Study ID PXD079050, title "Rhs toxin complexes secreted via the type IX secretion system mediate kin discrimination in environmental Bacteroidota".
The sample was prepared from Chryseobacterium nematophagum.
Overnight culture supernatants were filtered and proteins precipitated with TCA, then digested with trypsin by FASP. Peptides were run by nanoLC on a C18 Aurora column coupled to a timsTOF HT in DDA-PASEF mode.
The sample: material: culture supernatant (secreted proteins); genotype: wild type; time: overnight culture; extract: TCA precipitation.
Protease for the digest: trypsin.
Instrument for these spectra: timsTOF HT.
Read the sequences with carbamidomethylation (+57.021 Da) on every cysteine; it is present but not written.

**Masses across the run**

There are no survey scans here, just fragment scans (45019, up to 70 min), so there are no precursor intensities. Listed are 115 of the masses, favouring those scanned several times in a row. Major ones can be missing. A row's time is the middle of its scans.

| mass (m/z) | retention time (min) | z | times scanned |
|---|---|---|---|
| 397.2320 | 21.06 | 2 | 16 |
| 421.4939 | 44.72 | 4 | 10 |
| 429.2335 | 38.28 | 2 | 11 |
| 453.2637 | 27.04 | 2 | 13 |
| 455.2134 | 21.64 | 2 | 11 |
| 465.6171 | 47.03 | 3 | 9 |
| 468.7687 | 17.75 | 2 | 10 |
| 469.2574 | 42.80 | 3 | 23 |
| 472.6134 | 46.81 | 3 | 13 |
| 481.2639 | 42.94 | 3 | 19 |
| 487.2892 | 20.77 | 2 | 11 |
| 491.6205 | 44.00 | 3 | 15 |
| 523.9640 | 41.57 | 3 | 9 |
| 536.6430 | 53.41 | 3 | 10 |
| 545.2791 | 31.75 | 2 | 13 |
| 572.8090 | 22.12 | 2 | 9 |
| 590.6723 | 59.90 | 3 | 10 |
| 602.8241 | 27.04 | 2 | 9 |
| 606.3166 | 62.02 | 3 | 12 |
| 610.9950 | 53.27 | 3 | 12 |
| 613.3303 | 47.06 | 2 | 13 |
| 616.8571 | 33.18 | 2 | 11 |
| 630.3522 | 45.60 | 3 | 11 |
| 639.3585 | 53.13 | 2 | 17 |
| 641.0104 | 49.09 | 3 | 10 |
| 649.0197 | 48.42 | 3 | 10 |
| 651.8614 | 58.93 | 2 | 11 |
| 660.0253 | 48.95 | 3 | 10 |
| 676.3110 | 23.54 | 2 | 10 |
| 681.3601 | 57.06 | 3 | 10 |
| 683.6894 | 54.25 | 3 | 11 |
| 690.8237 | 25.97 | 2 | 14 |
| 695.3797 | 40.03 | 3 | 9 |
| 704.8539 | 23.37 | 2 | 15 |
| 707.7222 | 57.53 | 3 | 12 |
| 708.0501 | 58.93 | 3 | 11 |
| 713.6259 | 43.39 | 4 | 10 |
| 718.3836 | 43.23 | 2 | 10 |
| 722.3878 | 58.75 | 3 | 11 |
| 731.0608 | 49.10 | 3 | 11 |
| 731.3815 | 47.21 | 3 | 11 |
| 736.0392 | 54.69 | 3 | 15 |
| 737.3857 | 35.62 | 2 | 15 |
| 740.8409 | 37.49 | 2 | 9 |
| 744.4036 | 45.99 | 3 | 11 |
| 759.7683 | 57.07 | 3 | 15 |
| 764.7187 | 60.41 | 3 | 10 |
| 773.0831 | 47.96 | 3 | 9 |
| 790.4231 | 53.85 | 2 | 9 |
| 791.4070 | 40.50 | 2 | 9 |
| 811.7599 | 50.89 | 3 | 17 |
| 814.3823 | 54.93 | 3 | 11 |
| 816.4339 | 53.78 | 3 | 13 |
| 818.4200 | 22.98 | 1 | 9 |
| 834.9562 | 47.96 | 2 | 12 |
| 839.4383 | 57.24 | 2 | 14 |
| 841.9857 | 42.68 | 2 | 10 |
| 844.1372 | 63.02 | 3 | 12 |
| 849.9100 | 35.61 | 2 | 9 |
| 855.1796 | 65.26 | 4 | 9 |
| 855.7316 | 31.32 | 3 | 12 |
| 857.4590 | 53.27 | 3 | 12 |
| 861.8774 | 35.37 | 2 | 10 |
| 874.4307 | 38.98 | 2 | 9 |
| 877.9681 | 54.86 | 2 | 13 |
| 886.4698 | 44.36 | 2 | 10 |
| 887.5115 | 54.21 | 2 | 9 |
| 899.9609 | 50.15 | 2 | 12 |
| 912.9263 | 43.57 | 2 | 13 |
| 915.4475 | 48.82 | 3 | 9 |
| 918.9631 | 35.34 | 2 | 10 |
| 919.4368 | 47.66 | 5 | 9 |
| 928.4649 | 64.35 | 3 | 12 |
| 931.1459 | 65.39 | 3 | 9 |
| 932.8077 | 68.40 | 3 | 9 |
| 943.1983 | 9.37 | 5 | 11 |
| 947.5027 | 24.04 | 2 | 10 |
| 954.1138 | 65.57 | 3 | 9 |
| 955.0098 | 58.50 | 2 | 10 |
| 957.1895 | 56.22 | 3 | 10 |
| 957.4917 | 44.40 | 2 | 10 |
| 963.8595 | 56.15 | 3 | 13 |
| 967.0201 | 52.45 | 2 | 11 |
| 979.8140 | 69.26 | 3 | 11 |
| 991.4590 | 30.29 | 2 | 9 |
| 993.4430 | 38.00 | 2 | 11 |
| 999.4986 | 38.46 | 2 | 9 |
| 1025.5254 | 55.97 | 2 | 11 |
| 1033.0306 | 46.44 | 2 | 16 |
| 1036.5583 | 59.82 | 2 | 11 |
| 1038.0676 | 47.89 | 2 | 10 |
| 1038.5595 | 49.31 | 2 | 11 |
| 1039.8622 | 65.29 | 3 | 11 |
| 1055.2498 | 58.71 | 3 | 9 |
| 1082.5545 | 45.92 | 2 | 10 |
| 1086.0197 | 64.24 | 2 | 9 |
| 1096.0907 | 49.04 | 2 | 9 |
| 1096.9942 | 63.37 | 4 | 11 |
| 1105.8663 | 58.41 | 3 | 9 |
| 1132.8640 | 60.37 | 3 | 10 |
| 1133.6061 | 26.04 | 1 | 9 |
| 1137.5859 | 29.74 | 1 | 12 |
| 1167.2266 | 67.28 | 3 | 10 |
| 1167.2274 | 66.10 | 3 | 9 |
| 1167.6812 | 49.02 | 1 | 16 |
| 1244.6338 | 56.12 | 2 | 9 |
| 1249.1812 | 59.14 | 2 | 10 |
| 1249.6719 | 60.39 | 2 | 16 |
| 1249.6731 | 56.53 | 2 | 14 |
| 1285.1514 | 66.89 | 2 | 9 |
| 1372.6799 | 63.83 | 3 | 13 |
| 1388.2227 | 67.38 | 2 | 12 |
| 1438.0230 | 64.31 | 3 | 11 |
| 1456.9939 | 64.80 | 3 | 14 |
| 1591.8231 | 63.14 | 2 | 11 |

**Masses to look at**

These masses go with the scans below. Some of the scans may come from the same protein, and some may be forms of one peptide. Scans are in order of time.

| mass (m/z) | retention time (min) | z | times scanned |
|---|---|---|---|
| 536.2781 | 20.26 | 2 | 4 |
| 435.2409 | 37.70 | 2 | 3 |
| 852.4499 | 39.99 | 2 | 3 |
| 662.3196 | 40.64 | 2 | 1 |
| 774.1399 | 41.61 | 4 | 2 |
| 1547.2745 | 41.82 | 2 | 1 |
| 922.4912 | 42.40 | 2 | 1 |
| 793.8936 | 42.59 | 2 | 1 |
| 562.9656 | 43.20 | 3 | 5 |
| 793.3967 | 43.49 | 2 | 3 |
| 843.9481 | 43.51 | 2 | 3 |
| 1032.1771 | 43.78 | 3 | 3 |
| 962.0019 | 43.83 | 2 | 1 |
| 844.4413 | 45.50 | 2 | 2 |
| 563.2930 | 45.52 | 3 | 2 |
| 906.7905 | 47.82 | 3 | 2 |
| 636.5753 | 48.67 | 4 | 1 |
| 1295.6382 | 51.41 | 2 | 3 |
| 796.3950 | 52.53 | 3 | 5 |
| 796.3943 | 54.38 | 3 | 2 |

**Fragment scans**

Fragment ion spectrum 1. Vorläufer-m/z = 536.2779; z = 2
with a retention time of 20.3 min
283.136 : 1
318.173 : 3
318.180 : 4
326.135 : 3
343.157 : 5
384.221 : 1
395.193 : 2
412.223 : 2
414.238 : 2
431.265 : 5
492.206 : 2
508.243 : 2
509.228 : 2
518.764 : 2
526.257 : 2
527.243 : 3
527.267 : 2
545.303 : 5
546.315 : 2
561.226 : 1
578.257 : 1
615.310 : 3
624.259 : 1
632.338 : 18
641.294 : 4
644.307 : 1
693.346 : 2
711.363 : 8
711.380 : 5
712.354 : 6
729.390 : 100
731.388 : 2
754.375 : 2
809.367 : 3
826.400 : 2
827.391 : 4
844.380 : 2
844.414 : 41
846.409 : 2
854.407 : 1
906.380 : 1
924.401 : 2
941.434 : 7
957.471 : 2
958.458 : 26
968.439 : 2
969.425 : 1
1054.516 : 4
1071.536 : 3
Sequences that fit: {"INDPSNLNGK": "near certain, 99%"}
Source protein: RHS repeat-associated core domain-containing protein (D1632_15395, A0A3M7L9P9)
What each peak is:
318.18  y3
326.14  b3-NH3
343.16  b3
412.22  PSNL internal
414.24  y4-NH3
431.27  y4
509.23  b5-H2O
527.24  b5
527.27  parent-H2O++
545.30  y5
615.31  y6-NH3
624.26  b6-NH3
632.34  y6
641.29  b6
711.38  y7-H2O
712.35  y7-NH3
729.39  y7
754.38  b7
826.40  y8-H2O
827.39  y8-NH3
844.41  y8
941.43  y9-NH3
958.46  y9

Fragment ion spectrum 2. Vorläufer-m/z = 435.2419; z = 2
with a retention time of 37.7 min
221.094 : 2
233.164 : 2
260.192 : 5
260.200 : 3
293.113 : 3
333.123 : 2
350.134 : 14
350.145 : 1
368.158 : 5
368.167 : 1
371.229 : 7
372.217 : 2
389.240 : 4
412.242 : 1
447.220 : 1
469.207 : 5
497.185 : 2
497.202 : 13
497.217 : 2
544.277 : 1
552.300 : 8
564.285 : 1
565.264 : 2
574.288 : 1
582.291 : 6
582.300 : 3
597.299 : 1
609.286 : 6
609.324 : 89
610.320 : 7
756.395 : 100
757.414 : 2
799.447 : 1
Sequences that fit: {"LFGYEIK": "near certain, 99%"}
Source protein: RHS repeat-associated core domain-containing protein (D1632_15395, A0A3M7L9P9)
What each peak is:
221.09  GY internal
233.16  a2
260.20  y2
293.11  YE internal
350.13  GYE internal
368.16  FGY internal
371.23  y3-H2O
372.22  y3-NH3
389.24  y3
497.20  FGYE internal
552.30  y4
609.32  y5
756.40  y6

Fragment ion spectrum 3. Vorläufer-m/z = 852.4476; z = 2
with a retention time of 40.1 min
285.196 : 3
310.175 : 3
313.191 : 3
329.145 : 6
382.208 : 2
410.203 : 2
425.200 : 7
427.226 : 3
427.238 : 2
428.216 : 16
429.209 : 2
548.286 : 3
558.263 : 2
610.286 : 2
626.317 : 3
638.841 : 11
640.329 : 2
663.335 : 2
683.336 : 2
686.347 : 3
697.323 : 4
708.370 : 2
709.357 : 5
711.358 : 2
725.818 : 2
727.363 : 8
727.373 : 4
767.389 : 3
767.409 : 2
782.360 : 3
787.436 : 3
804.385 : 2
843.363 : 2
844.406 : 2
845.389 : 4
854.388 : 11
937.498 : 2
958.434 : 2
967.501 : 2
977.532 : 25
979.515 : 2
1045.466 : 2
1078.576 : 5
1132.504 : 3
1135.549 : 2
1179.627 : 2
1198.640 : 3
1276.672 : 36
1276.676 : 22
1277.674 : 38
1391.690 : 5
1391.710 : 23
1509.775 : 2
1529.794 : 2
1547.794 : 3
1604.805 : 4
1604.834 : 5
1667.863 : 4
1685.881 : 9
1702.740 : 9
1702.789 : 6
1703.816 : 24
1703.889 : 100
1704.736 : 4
Sequences that fit: {"VGGVN(+0.98)PTTPIQTIDYK": "near certain, 99%"}
Source protein: RHS repeat-associated core domain-containing protein (D1632_15395, A0A3M7L9P9)
What each peak is:
310.18  y2
313.19  b4
329.15  GGVN(+0.98) internal
410.20  b5-H2O
425.20  y3
428.22  b5
626.32  b7
638.84  y11++
709.36  b8-H2O
727.36  b8
767.39  y6
937.50  b10
977.53  y8
1078.58  y9
1179.63  y10
1276.68  y11
1391.71  y12
1529.79  y14-H2O
1547.79  y14
1604.81  y15
1703.89  parent

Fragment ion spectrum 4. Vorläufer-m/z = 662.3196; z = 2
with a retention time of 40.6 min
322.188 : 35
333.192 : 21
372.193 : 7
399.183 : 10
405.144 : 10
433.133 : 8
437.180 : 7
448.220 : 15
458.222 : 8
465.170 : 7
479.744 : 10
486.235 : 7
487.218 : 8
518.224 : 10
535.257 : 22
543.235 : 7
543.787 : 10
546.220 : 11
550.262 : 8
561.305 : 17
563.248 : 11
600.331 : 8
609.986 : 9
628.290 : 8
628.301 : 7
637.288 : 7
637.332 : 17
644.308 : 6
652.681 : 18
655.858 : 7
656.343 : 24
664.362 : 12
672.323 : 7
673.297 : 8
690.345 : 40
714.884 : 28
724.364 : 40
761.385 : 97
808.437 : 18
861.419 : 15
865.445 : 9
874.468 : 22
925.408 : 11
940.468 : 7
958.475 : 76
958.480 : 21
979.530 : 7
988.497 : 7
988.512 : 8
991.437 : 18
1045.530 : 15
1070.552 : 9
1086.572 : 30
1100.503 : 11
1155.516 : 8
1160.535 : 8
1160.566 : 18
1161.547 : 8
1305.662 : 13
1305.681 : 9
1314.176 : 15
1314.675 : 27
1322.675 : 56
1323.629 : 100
Sequences that fit: {"YN(+0.98)GNIAEIDWK": "near certain, 99%"}
Source protein: RHS repeat-associated core domain-containing protein (D1632_15395, A0A3M7L9P9)
What each peak is:
333.19  y2
372.19  y6-H2O++
433.13  b4-NH3
448.22  y3
546.22  b5-NH3
561.31  y4
563.25  b5
690.35  y5
761.39  y6
874.47  y7
988.51  y8
991.44  b9
1045.53  y9
1160.57  y10
1323.63  parent

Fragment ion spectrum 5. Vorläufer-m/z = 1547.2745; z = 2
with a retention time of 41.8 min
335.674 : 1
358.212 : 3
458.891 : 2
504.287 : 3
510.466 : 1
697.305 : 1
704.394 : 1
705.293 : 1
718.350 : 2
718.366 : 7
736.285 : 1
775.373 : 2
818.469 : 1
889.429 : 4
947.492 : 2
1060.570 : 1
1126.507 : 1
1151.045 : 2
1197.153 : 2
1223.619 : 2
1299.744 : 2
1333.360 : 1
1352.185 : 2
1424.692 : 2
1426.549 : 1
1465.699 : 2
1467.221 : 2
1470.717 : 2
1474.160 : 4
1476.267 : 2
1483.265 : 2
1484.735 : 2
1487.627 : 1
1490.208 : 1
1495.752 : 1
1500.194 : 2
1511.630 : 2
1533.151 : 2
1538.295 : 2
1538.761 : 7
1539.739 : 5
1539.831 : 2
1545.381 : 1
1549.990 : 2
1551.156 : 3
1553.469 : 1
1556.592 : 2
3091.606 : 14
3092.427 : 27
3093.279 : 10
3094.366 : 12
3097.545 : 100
Sequences that fit: {"HTHKVDGNPEEILAQNSYNELSQLQTK": "very likely, 90%"}
Source protein: RHS repeat-associated core domain-containing protein (D1632_15395, A0A3M7L9P9)
What each peak is:
358.21  y3-H2O
704.39  y6
718.37  b6
775.37  b7
889.43  b8
1060.57  y9
1223.62  y10
1424.69  y12
1465.70  b26-NH3++
1470.72  b13
1538.76  parent-NH3++

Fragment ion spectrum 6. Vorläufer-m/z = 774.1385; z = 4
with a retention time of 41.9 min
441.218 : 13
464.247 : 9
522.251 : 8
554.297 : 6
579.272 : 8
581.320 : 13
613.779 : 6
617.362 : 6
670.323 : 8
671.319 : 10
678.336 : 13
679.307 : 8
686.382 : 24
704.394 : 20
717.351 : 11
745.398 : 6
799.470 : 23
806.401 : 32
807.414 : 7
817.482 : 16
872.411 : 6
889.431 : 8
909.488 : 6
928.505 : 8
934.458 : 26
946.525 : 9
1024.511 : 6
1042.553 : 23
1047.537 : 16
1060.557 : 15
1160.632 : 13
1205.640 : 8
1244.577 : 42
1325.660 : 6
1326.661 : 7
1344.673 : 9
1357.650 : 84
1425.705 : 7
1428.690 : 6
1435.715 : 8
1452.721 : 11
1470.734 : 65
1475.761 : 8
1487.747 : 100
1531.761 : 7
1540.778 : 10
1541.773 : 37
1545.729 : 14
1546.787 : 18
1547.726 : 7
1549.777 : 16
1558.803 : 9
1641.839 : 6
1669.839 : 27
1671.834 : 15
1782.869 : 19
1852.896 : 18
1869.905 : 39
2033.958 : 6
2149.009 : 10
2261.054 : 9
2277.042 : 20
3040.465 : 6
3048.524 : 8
The same neutral mass as scan 5, in a different charge state and at about the same time. Shared peaks include scan 5's b8, b13, y6 and y9.
Sequences that fit: {"HTHKVDGNPEEILAQNSYNELSQLQTK": "very likely, 90%"}
Source protein: RHS repeat-associated core domain-containing protein (D1632_15395, A0A3M7L9P9)
What each peak is:
613.78  b11-H2O++
617.36  y5
670.32  b12-H2O++
686.38  y6-H2O
704.39  y6
799.47  y7-H2O
817.48  y7
872.41  b8-NH3
889.43  b8
928.51  y8-H2O
946.53  y8
1042.55  y9-H2O
1060.56  y9
1205.64  y10-H2O
1244.58  b11
1357.65  b12
1452.72  b13-H2O
1470.73  b13
1541.77  b14
1641.84  a15
1669.84  b15
1852.90  b17-H2O
2033.96  b18
2277.04  b20

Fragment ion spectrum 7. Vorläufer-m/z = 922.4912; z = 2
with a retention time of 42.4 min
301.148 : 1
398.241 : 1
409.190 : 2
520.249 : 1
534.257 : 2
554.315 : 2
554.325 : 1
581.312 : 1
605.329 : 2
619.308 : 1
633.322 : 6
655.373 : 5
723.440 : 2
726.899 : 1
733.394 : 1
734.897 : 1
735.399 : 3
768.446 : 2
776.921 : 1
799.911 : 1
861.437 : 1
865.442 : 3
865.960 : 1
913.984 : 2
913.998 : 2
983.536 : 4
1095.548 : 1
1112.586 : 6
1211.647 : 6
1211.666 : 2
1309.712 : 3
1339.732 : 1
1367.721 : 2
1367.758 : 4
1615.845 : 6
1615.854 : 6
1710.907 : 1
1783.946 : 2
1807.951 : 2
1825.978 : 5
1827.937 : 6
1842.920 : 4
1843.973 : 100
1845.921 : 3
Sequences that fit: {"LDFTGVVQ(+0.98)NTITNHKR": "near certain, 99%"}
Source protein: RHS repeat-associated core domain-containing protein (D1632_15395, A0A3M7L9P9)
What each peak is:
534.26  b5
554.32  y4
605.33  a6
633.32  b6
655.37  y5
734.90  y13++
768.45  y6
799.91  y14-NH3++
861.44  b8
913.98  parent-NH3++
983.54  y8
1095.55  y9-NH3
1112.59  y9
1211.65  y10
1367.72  y12
1615.85  y14
1843.97  parent

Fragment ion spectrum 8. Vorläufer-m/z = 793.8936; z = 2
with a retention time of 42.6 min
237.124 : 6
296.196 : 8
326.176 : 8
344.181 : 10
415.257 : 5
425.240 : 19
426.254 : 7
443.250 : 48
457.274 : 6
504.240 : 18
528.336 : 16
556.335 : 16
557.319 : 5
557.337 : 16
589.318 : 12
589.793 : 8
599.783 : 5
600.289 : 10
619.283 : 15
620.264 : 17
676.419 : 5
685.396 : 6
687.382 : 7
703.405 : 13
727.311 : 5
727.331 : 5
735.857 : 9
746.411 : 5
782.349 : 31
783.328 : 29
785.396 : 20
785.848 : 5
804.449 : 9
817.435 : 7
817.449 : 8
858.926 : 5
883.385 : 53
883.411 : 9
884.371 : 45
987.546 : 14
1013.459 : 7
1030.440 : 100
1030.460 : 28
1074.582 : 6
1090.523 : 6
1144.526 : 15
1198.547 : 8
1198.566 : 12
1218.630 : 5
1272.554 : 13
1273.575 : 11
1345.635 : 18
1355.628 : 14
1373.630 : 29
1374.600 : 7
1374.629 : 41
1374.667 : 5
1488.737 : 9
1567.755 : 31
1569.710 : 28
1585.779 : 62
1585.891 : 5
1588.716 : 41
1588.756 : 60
Sequences that fit: {"VITEIFTYDSQ(+0.98)NR": "toss-up, 50%", "VITEIFTYDSQN(+0.98)R": "toss-up, 40%"}
Source protein: RHS repeat-associated core domain-containing protein (D1632_15395, A0A3M7L9P9)
What each peak is for the leading candidate:
296.20  b3-H2O
344.18  ITE internal
415.26  a4
425.24  b4-H2O
443.25  b4
528.34  a5
556.34  b5
620.26  y5
685.40  b6-H2O
703.41  b6
783.33  y6
804.45  b7
884.37  y7
1144.53  y9
1273.58  y10
1374.63  y11

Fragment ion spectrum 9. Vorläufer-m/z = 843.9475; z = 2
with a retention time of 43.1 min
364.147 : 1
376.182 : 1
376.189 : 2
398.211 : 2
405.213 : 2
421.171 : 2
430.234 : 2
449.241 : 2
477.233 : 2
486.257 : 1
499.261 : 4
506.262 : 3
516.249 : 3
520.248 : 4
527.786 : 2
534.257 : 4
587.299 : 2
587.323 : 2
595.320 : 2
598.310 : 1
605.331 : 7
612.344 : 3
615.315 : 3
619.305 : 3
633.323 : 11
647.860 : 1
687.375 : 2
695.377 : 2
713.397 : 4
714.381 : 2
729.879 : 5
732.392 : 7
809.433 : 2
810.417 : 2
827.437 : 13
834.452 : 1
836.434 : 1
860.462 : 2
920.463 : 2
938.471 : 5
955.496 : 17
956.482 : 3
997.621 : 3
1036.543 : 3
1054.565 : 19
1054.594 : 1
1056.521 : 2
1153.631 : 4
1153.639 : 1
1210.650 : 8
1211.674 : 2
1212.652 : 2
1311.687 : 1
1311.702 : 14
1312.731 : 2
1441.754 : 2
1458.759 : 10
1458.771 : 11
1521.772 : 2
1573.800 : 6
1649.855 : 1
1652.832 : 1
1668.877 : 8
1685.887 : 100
Against scan 7, this peptide measures about 157.09 Da lighter. Shared peaks include that scan's b5 and b6. Moved by the same mass: scan 7's y9 to 955.50 (y8 here), y10 to 1054.57 (y9 here), y12 to 1210.65 (y11 here), y14 to 1458.77 (y13 here).
Sequences that fit: {"LDFTGVVQNTITNHK": "near certain, 99%"}
Source protein: RHS repeat-associated core domain-containing protein (D1632_15395, A0A3M7L9P9)
What each peak is:
376.19  b3
398.21  y3
405.21  y7-H2O++
421.17  DFTG internal
449.24  a4
477.23  b4
499.26  y4
506.26  a5
516.25  b5-H2O
527.79  y9++
534.26  b5
595.32  y5-NH3
605.33  a6
612.34  y5
615.32  b6-H2O
633.32  b6
695.38  y6-H2O
713.40  y6
714.38  b7-H2O
732.39  b7
809.43  y7-H2O
810.42  y7-NH3
827.44  y7
938.47  y8-NH3
955.50  y8
956.48  b9-H2O
1036.54  y9-H2O
1054.57  y9
1153.63  y10
1210.65  y11
1311.70  y12
1441.75  y13-NH3
1458.77  y13
1573.80  y14

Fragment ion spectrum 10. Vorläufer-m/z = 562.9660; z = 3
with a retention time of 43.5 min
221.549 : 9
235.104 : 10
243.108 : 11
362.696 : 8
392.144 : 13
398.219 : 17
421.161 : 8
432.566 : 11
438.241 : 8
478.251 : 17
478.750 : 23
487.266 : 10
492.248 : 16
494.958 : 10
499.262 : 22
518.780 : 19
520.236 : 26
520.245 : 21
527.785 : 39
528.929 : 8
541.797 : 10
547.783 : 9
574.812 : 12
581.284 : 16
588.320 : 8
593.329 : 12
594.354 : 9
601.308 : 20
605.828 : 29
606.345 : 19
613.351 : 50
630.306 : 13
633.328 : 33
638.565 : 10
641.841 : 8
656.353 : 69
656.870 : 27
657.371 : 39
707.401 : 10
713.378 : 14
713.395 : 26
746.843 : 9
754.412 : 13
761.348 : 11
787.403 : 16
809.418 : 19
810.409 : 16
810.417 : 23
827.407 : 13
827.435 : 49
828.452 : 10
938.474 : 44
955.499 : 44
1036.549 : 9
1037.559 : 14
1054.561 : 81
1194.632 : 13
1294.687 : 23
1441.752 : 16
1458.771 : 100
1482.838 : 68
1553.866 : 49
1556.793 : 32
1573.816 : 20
Same neutral mass as scan 9, in a different charge state and at about the same time. The peaks in common include scan 9's y4, y6, y7, y8, y9, y9++, y13 and y14.
Sequences that fit: {"LDFTGVVQNTITNHK": "near certain, 99%"}
Source protein: RHS repeat-associated core domain-containing protein (D1632_15395, A0A3M7L9P9)
What each peak is:
243.11  QN internal
398.22  y3
478.25  y8++
499.26  y4
518.78  y9-H2O++
527.79  y9++
605.83  y11++
633.33  b6
656.35  y12++
713.40  y6
787.40  y14++
809.42  y7-H2O
810.41  y7-NH3
827.44  y7
938.47  y8-NH3
955.50  y8
1036.55  y9-H2O
1054.56  y9
1294.69  y12-NH3
1441.75  y13-NH3
1458.77  y13
1573.82  y14

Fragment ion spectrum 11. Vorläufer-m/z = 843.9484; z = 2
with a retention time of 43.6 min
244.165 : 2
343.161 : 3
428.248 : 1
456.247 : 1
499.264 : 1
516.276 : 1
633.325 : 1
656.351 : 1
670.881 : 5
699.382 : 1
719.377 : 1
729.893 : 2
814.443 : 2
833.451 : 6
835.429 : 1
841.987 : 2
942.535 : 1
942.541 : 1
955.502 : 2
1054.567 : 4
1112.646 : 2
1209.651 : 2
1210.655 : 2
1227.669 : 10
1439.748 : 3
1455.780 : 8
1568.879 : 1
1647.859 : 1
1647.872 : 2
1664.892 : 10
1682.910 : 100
The same precursor as scan 9. The peaks in common include that scan's b6, y4, y8, y9 and y11.
Sequences that fit: {"LDFTGVVQNTITNHK": "very likely, 90%"}
Source protein: RHS repeat-associated core domain-containing protein (D1632_15395, A0A3M7L9P9)
What each peak is:
499.26  y4
633.33  b6
656.35  y12++
729.89  y13++
835.43  parent-NH3++
955.50  y8
1054.57  y9
1210.66  y11

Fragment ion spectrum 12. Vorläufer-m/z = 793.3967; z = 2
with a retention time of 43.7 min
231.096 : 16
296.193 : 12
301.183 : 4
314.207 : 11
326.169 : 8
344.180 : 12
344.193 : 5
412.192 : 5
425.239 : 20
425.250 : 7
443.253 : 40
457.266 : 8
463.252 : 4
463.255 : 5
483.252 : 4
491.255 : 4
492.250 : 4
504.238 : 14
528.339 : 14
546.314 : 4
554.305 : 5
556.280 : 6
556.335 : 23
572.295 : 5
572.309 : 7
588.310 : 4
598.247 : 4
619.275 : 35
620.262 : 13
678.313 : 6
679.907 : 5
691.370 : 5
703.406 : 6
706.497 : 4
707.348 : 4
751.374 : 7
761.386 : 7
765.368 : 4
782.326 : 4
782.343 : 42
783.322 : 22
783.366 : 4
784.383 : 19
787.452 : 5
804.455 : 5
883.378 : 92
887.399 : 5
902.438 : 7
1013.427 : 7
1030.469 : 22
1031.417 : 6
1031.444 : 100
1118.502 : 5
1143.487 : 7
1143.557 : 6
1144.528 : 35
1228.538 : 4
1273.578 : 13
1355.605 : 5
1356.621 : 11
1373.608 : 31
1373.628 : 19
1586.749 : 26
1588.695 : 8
Sequences that fit: {"VITEIFTYDSQNR": "near certain, 99%"}
Source protein: RHS repeat-associated core domain-containing protein (D1632_15395, A0A3M7L9P9)
What each peak is:
231.10  TE internal
296.19  b3-H2O
314.21  b3
326.17  ITE-H2O internal
344.18  ITE internal
425.24  b4-H2O
443.25  b4
457.27  ITEI internal
528.34  a5
556.34  b5
619.28  y5
678.31  y11-H2O++
703.41  b6
782.34  y6
784.38  parent-H2O++
804.46  b7
883.38  y7
1013.43  y8-NH3
1030.47  y8
1143.56  y9
1355.61  y11-H2O
1356.62  y11-NH3
1373.63  y11

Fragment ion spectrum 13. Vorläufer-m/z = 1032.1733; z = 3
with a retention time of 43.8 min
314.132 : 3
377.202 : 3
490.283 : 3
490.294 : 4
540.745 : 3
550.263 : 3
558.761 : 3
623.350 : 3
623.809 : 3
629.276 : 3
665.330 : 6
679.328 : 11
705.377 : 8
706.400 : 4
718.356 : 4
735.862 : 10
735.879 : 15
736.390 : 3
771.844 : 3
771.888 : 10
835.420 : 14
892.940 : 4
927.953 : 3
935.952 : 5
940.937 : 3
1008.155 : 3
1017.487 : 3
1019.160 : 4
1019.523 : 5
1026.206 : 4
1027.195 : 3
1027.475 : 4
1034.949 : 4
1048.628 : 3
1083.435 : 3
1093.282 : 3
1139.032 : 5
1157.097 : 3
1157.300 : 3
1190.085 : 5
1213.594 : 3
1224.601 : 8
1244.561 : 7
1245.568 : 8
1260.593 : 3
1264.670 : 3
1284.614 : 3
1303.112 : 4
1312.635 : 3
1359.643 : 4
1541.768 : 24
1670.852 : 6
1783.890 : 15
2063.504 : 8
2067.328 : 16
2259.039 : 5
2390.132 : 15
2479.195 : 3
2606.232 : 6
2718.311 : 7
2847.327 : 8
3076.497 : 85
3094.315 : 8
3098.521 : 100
Compared with scan 6, this peptide measures about 0.97 Da heavier. Shared peaks include that scan's b11 and b14. Shifted by that mass: scan 6's y6 to 705.38.
Sequences that fit: {"HTHKVDGNPEEILAQNSYNELSQLQ(+0.98)TK": "very likely, 90%"}
Source protein: RHS repeat-associated core domain-containing protein (D1632_15395, A0A3M7L9P9)
What each peak is:
377.20  y3
490.28  y4
679.33  b12++
705.38  y6
718.36  b6
735.86  b13++
835.42  b15++
935.95  b17++
1017.49  b18++
1139.03  b20++
1224.60  y10
1244.56  b11
1245.57  b11 isotope
1303.11  b23++
1359.64  b24++
1541.77  b14
1783.89  b16
2259.04  b20-H2O
2390.13  b21
2718.31  b24
2847.33  b25

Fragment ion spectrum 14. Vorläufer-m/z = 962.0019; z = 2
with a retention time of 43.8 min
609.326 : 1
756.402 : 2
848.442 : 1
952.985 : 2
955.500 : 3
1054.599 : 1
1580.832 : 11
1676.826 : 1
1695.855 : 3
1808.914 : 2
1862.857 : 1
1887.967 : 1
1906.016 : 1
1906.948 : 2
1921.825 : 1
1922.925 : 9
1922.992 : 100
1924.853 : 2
Sequences that fit: {"INDPSNLN(+0.98)GKLFGYEIK": "likely, 70%", "INDPSN(+0.98)LNGKLFGYEIK": "long shot, 15%"}
Source protein: RHS repeat-associated core domain-containing protein (D1632_15395, A0A3M7L9P9)
What each peak is for the leading candidate:
609.33  y5
756.40  y6
848.44  y15++
952.99  parent-H2O++
1054.60  y9
1580.83  y14
1695.86  y15
1922.99  parent

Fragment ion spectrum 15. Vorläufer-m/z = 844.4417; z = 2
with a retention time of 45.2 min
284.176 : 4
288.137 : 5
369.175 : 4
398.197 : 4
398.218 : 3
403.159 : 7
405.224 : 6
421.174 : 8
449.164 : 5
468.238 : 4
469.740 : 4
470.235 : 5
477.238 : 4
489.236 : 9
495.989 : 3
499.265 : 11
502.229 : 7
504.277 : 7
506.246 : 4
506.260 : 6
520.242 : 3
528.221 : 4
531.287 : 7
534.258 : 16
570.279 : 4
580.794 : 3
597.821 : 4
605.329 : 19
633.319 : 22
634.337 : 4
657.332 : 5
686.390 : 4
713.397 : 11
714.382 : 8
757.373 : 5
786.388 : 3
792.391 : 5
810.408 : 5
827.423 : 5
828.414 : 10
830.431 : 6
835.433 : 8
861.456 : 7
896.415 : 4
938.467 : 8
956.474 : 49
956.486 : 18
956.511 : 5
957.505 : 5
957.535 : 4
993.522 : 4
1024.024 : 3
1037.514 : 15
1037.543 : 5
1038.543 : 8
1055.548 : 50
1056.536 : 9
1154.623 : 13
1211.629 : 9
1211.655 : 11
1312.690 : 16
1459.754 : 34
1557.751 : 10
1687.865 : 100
Against scan 11, the neutral mass is about 0.99 Da heavier. Recurring here: that scan's b6 and y4. Shifted by that mass: that scan's y8 to 956.47, y9 to 1055.55, y11 to 1211.63.
Sequences that fit: {"LDFTGVVQN(+0.98)TITNHK": "likely, 65%", "LDFTGVVQ(+0.98)NTITNHK": "long shot, 35%"}
Source protein: RHS repeat-associated core domain-containing protein (D1632_15395, A0A3M7L9P9)
What each peak is for the leading candidate:
284.18  y2
398.22  y3
421.17  DFTG internal
469.74  y8-H2O++
470.24  y8-NH3++
477.24  b4
499.27  y4
506.26  a5
534.26  b5
597.82  y11-NH3++
605.33  a6
633.32  b6
713.40  y6
714.38  b7-H2O
810.41  y7-H2O
828.41  y7
835.43  parent-H2O++
938.47  y8-H2O
956.47  y8
1037.54  y9-H2O
1055.55  y9
1154.62  y10
1211.63  y11
1312.69  y12
1459.75  y13
1557.75  y14-NH3
1687.87  parent

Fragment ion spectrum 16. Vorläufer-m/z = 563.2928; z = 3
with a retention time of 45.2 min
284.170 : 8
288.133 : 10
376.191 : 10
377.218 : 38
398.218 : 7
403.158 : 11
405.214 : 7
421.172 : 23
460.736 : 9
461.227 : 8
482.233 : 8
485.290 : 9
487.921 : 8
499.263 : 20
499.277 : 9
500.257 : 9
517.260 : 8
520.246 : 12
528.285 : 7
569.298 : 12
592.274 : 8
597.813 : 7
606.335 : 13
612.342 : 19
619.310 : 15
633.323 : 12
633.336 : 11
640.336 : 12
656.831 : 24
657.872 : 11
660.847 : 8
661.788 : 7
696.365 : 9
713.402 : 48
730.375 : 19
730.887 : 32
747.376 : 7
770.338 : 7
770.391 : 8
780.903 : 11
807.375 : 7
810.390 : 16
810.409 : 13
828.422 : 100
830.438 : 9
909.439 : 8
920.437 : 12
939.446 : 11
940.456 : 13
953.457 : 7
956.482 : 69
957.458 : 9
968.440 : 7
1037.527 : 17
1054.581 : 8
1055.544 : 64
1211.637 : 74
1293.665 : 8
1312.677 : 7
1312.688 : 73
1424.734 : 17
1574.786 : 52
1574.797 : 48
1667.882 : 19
Compared with scan 11, the neutral mass is about 0.97 Da heavier. Shared peaks include scan 11's b6 and y4. Shifted by that mass, divided by the ion's charge: that scan's y8 to 956.48, y9 to 1055.54, y11 to 1211.64, y13++ to 730.38.
Sequences that fit: {"LDFTGVVQN(+0.98)TITNHK": "near certain, 99%"}
Source protein: RHS repeat-associated core domain-containing protein (D1632_15395, A0A3M7L9P9)
What each peak is:
284.17  y2
376.19  b3
398.22  y3
405.21  FTGV internal
421.17  DFTG internal
482.23  y4-NH3
499.26  y4
528.29  y9++
569.30  y10-NH3++
597.81  y11-NH3++
612.34  y5
633.32  b6
696.37  y6-NH3
713.40  y6
730.38  y13++
810.41  y7-H2O
828.42  y7
939.45  y8-NH3
956.48  y8
957.46  b9-H2O
1037.53  y9-H2O
1055.54  y9
1211.64  y11
1312.69  y12
1574.79  y14

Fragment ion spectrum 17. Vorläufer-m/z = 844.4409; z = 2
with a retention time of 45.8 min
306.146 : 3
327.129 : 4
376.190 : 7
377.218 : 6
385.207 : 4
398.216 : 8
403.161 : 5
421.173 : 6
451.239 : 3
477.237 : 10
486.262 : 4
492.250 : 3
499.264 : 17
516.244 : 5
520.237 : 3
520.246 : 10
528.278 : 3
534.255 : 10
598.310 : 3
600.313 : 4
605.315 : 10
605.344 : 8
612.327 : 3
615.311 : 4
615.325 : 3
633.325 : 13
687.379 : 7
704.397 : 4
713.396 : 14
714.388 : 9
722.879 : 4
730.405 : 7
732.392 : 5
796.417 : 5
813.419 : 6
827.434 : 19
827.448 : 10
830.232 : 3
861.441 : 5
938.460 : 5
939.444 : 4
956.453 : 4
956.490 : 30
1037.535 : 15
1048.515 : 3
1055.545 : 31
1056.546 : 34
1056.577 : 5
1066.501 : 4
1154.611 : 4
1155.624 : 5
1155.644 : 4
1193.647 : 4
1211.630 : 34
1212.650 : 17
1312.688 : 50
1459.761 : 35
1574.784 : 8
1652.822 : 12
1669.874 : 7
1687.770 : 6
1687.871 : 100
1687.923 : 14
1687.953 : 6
Same neutral mass as scan 16, at another charge. A modification may sit on another residue here, which would move the fragments between the two sites. Recurring here: scan 16's y4, y6, y8, y9, y9++, y11, y12 and y14.
Sequences that fit: {"LDFTGVVQ(+0.98)NTITNHK": "near certain, 98%"}
Source protein: RHS repeat-associated core domain-containing protein (D1632_15395, A0A3M7L9P9)
What each peak is:
306.15  FTG internal
376.19  b3
385.21  GVVQ(+0.98) internal
398.22  y3
421.17  DFTG internal
477.24  b4
499.26  y4
516.24  b5-H2O
528.28  y9++
534.26  b5
615.31  b6-H2O
633.33  b6
704.40  a7
713.40  y6
714.39  b7-H2O
732.39  b7
827.43  y7
861.44  b8
938.46  y8-H2O
939.44  y8-NH3
956.49  y8
1037.54  y9-H2O
1055.55  y9
1056.55  y9 isotope
1154.61  y10
1155.62  y10 isotope
1193.65  y11-H2O
1211.63  y11
1312.69  y12
1459.76  y13
1574.78  y14
1687.87  parent

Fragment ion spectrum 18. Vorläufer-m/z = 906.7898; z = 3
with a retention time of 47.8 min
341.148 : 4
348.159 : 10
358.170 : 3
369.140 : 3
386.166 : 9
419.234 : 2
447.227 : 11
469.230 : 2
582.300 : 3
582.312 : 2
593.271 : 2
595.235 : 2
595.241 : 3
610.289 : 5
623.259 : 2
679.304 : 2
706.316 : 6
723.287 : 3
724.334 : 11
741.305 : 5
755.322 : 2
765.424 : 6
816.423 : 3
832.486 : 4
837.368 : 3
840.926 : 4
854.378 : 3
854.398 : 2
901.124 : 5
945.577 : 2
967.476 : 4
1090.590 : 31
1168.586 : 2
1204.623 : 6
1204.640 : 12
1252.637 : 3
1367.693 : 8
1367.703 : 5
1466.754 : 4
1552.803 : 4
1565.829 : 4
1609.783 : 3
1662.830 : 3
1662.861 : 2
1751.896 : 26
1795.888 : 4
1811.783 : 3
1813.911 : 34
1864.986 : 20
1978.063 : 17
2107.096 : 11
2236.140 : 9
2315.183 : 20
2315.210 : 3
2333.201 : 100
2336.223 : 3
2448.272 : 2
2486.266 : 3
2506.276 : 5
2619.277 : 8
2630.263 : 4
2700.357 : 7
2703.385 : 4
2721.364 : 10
Sequences that fit: {"VDGNPEEILAQNSYNELSQLQTKK": "near certain, 99%"}
Source protein: RHS repeat-associated core domain-containing protein (D1632_15395, A0A3M7L9P9)
What each peak is:
341.15  NPE internal
358.17  a4
369.14  b4-NH3
386.17  b4
469.23  PEEI internal
582.31  PEEIL internal
595.24  b6-NH3
723.29  b7-H2O
741.31  b7
816.42  y21+++
832.49  y7
837.37  b8-NH3
840.93  y14++
854.40  b8
901.12  parent-NH3+++
945.58  y8
967.48  b9
1252.64  y22++
1552.80  y13
1662.83  y14-H2O
1751.90  y15
1864.99  y16
1978.06  y17
2107.10  y18
2236.14  y19
2315.18  y20-H2O
2333.20  y20
2486.27  y22-H2O
2619.28  y23
Further peaks fit a co-eluting peptide: TM(+15.99)VVYNPDITNYIVR, 2+, precursor 907.46. Ions: b3 348.16, b4 447.23, b5 610.29, b6 724.33, y6 765.42, y9 1090.59, y10 1204.64, y11 1367.69, y13 1565.83

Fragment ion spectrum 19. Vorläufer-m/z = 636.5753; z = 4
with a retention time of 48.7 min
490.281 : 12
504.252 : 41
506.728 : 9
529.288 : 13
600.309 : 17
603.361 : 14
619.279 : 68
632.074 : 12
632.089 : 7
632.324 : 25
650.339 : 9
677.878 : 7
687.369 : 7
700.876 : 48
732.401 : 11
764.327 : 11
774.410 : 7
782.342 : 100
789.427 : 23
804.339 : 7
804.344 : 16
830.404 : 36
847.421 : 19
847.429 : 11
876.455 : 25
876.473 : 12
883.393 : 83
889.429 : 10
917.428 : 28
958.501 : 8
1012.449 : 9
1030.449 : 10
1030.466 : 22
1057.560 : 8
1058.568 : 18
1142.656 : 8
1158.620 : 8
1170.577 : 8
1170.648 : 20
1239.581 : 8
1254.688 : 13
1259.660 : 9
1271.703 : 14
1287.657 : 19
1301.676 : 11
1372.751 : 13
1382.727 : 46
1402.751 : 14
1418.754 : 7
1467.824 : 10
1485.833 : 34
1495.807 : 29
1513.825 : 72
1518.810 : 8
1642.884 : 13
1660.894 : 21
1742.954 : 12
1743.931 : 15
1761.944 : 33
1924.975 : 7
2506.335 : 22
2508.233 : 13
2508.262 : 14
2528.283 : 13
Relative to scan 12, the neutral mass is about 957.49 Da heavier. The peaks in common include scan 12's y5, y6, y7 and y8. Shifted by that mass: that scan's b3 to 1271.70 (b11 here), b5 to 1513.83 (b13 here), b6 to 1660.89 (b14 here), b7 to 1761.94 (b15 here).
Sequences that fit: {"RLNTDTEKVITEIFTYDSQNR": "near certain, 99%"}
Source protein: RHS repeat-associated core domain-containing protein (D1632_15395, A0A3M7L9P9)
What each peak is:
504.25  y4
506.73  y8-H2O++
529.29  b9++
600.31  b5
619.28  y5
632.07  parent-H2O++++
632.32  parent-NH3++++
700.88  b12++
764.33  y6-H2O
782.34  y6
830.40  b7
883.39  y7
958.50  b8
1012.45  y8-H2O
1030.47  y8
1057.56  b9
1142.66  a10
1170.65  b10
1254.69  b11-NH3
1271.70  b11
1382.73  b12-H2O
1485.83  a13
1495.81  b13-H2O
1513.83  b13
1642.88  b14-H2O
1660.89  b14
1743.93  b15-H2O
1761.94  b15
1924.98  b16
Further peaks fit a co-eluting peptide: AYGHNFNLLSGEIFPAR, 3+, precursor 635.99. Ions: y4 490.28, y5 603.36, y6 732.40, y7 789.43, b7 804.34, y8 876.46, b8 917.43

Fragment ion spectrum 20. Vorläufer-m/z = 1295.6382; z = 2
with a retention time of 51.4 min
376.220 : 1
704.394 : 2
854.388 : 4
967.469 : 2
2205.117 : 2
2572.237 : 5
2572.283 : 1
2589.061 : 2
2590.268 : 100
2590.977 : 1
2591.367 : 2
Relative to scan 18, this peptide measures about 128.09 Da lighter. Shared peaks include that scan's b8 and b9. Moved by the same mass: scan 18's y7 to 704.39 (y6 here), y20 to 2205.12 (y19 here).
Sequences that fit: {"VDGNPEEILAQNSYNELSQLQTK": "toss-up, 60%"}
Source protein: RHS repeat-associated core domain-containing protein (D1632_15395, A0A3M7L9P9), if the peptide is right
What each peak is:
376.22  y3
704.39  y6
854.39  b8
967.47  b9
2205.12  y19
2590.27  parent

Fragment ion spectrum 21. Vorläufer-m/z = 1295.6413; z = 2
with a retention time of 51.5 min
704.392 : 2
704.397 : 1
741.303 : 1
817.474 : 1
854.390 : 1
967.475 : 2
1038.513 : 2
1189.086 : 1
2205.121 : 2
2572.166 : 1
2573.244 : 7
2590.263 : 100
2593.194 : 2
Compared with scan 18, this peptide measures about 128.08 Da lighter. Recurring here: scan 18's b7, b8 and b9. Shifted by that mass: scan 18's y7 to 704.39 (y6 here), y20 to 2205.12 (y19 here).
Sequences that fit: {"VDGNPEEILAQNSYNELSQLQTK": "very likely, 90%"}
Source protein: RHS repeat-associated core domain-containing protein (D1632_15395, A0A3M7L9P9)
What each peak is:
704.39  y6
741.30  b7
817.47  y7
854.39  b8
967.48  b9
1038.51  b10
2205.12  y19
2590.26  parent

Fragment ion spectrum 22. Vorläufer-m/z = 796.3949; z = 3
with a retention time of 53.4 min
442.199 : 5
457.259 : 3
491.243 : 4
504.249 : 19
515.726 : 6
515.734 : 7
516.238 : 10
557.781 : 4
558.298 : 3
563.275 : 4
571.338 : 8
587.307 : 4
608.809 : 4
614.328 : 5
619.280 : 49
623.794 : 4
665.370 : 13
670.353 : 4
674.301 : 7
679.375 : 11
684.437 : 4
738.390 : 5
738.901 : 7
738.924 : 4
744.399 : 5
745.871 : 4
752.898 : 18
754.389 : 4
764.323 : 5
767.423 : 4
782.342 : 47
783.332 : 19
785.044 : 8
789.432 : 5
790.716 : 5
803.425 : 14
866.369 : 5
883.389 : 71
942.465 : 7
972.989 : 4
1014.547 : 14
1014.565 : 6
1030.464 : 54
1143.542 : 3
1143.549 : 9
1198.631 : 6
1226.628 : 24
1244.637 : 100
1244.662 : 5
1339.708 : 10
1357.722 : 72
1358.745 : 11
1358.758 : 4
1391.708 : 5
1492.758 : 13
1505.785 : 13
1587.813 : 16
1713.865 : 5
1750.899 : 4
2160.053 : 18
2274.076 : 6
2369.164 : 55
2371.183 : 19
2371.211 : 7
Against scan 19, the neutral mass is about 156.11 Da lighter. Recurring here: that scan's y4, y5, y6, y7 and y8. Moved by the same mass: scan 19's b7 to 674.30 (b6 here), b10 to 1014.55 (b9 here), b13 to 1357.72 (b12 here).
Sequences that fit: {"LNTDTEKVITEIFTYDSQNR": "near certain, 99%"}
Source protein: RHS repeat-associated core domain-containing protein (D1632_15395, A0A3M7L9P9)
What each peak is:
442.20  y7++
504.25  y4
515.73  y8++
558.30  b10++
563.28  y9-H2O++
619.28  y5
670.35  b12-H2O++
674.30  b6
752.90  b13++
764.32  y6-H2O
782.34  y6
790.72  parent-NH3+++
803.43  b14++
866.37  y7-NH3
883.39  y7
942.47  b16++
1014.55  b9
1030.46  y8
1143.54  y9
1226.63  b11-H2O
1244.64  b11
1339.71  b12-H2O
1357.72  b12
1587.81  b14-H2O
1713.87  y14
1750.90  b15-H2O
2160.05  y18
2274.08  y19

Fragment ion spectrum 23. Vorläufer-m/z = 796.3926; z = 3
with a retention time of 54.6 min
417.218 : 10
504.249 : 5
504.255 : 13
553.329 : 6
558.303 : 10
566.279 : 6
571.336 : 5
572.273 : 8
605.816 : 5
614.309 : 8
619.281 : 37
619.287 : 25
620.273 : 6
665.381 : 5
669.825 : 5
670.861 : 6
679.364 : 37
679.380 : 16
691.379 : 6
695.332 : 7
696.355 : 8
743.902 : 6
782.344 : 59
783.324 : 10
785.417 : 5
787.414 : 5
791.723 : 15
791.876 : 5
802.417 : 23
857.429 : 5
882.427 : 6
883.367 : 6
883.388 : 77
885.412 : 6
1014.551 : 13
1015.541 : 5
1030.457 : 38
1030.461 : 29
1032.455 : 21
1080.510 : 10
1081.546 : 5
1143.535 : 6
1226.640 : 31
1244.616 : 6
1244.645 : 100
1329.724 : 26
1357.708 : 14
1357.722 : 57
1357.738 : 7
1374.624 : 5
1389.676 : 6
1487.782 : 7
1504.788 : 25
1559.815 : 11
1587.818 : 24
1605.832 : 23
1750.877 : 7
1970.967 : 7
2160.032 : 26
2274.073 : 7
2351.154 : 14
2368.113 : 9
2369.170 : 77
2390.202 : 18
The same precursor as scan 22. Shared peaks include that scan's y4, y5, y6, y7, y8, y9, y18 and y19.
Sequences that fit: {"LNTDTEKVITEIFTYDSQNR": "near certain, 99%"}
Source protein: RHS repeat-associated core domain-containing protein (D1632_15395, A0A3M7L9P9)
What each peak is:
417.22  y3
504.26  y4
558.30  b10++
572.27  y9++
614.31  b11-NH3++
619.28  y5
670.86  b12-NH3++
679.36  b12++
743.90  b13-H2O++
782.34  y6
857.43  y14++
883.39  y7
1014.55  b9
1030.46  y8
1080.51  y18++
1143.54  y9
1226.64  b11-H2O
1244.65  b11
1329.72  a12
1357.72  b12
1487.78  b13-NH3
1504.79  b13
1587.82  b14-H2O
1605.83  b14
1750.88  b15-H2O
1970.97  b17
2160.03  y18
2274.07  y19

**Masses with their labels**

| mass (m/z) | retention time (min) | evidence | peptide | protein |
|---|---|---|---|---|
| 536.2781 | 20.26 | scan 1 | INDPSNLNGK | RHS repeat-associated core domain-containing protein (A0A3M7L9P9) |
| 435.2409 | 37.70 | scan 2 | LFGYEIK | RHS repeat-associated core domain-containing protein (A0A3M7L9P9) |
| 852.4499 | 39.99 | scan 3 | VGGVN(+0.98)PTTPIQTIDYK | RHS repeat-associated core domain-containing protein (A0A3M7L9P9) |
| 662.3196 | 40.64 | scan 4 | YN(+0.98)GNIAEIDWK | RHS repeat-associated core domain-containing protein (A0A3M7L9P9) |
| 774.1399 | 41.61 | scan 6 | HTHKVDGNPEEILAQNSYNELSQLQTK | RHS repeat-associated core domain-containing protein (A0A3M7L9P9) |
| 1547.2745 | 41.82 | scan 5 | HTHKVDGNPEEILAQNSYNELSQLQTK | RHS repeat-associated core domain-containing protein (A0A3M7L9P9) |
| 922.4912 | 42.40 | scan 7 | LDFTGVVQ(+0.98)NTITNHKR | RHS repeat-associated core domain-containing protein (A0A3M7L9P9) |
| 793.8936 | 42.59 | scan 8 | VITEIFTYDSQ(+0.98)NR (site uncertain) | RHS repeat-associated core domain-containing protein (A0A3M7L9P9) |
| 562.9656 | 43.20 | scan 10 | LDFTGVVQNTITNHK | RHS repeat-associated core domain-containing protein (A0A3M7L9P9) |
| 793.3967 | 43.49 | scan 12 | VITEIFTYDSQNR | RHS repeat-associated core domain-containing protein (A0A3M7L9P9) |
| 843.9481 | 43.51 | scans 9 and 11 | LDFTGVVQNTITNHK | RHS repeat-associated core domain-containing protein (A0A3M7L9P9) |
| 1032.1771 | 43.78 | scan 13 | HTHKVDGNPEEILAQNSYNELSQLQ(+0.98)TK | RHS repeat-associated core domain-containing protein (A0A3M7L9P9) |
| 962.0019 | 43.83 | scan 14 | INDPSNLN(+0.98)GKLFGYEIK (site uncertain) | RHS repeat-associated core domain-containing protein (A0A3M7L9P9) |
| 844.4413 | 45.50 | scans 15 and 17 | LDFTGVVQ(+0.98)NTITNHK | RHS repeat-associated core domain-containing protein (A0A3M7L9P9) |
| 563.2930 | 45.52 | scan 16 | LDFTGVVQN(+0.98)TITNHK | RHS repeat-associated core domain-containing protein (A0A3M7L9P9) |
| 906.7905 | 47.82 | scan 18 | VDGNPEEILAQNSYNELSQLQTKK | RHS repeat-associated core domain-containing protein (A0A3M7L9P9) |
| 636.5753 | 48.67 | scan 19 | RLNTDTEKVITEIFTYDSQNR | RHS repeat-associated core domain-containing protein (A0A3M7L9P9) |
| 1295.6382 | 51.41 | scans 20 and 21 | VDGNPEEILAQNSYNELSQLQTK | RHS repeat-associated core domain-containing protein (A0A3M7L9P9) |
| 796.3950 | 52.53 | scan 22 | LNTDTEKVITEIFTYDSQNR | RHS repeat-associated core domain-containing protein (A0A3M7L9P9) |
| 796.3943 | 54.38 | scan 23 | LNTDTEKVITEIFTYDSQNR | RHS repeat-associated core domain-containing protein (A0A3M7L9P9) |

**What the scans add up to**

- Scans 1, 2, 3, 4, 5, 6, 7, 8, 9, 10, 11, 12, 13, 14, 15, 16, 17, 18, 19, 21, 22 and 23: 13 peptides of RHS repeat-associated core domain-containing protein (D1632_15395, A0A3M7L9P9). These scans cover residues 460-495, 499-542, 552-568 and 582-592 of its 1097 residues. Scan 20 may belong here too.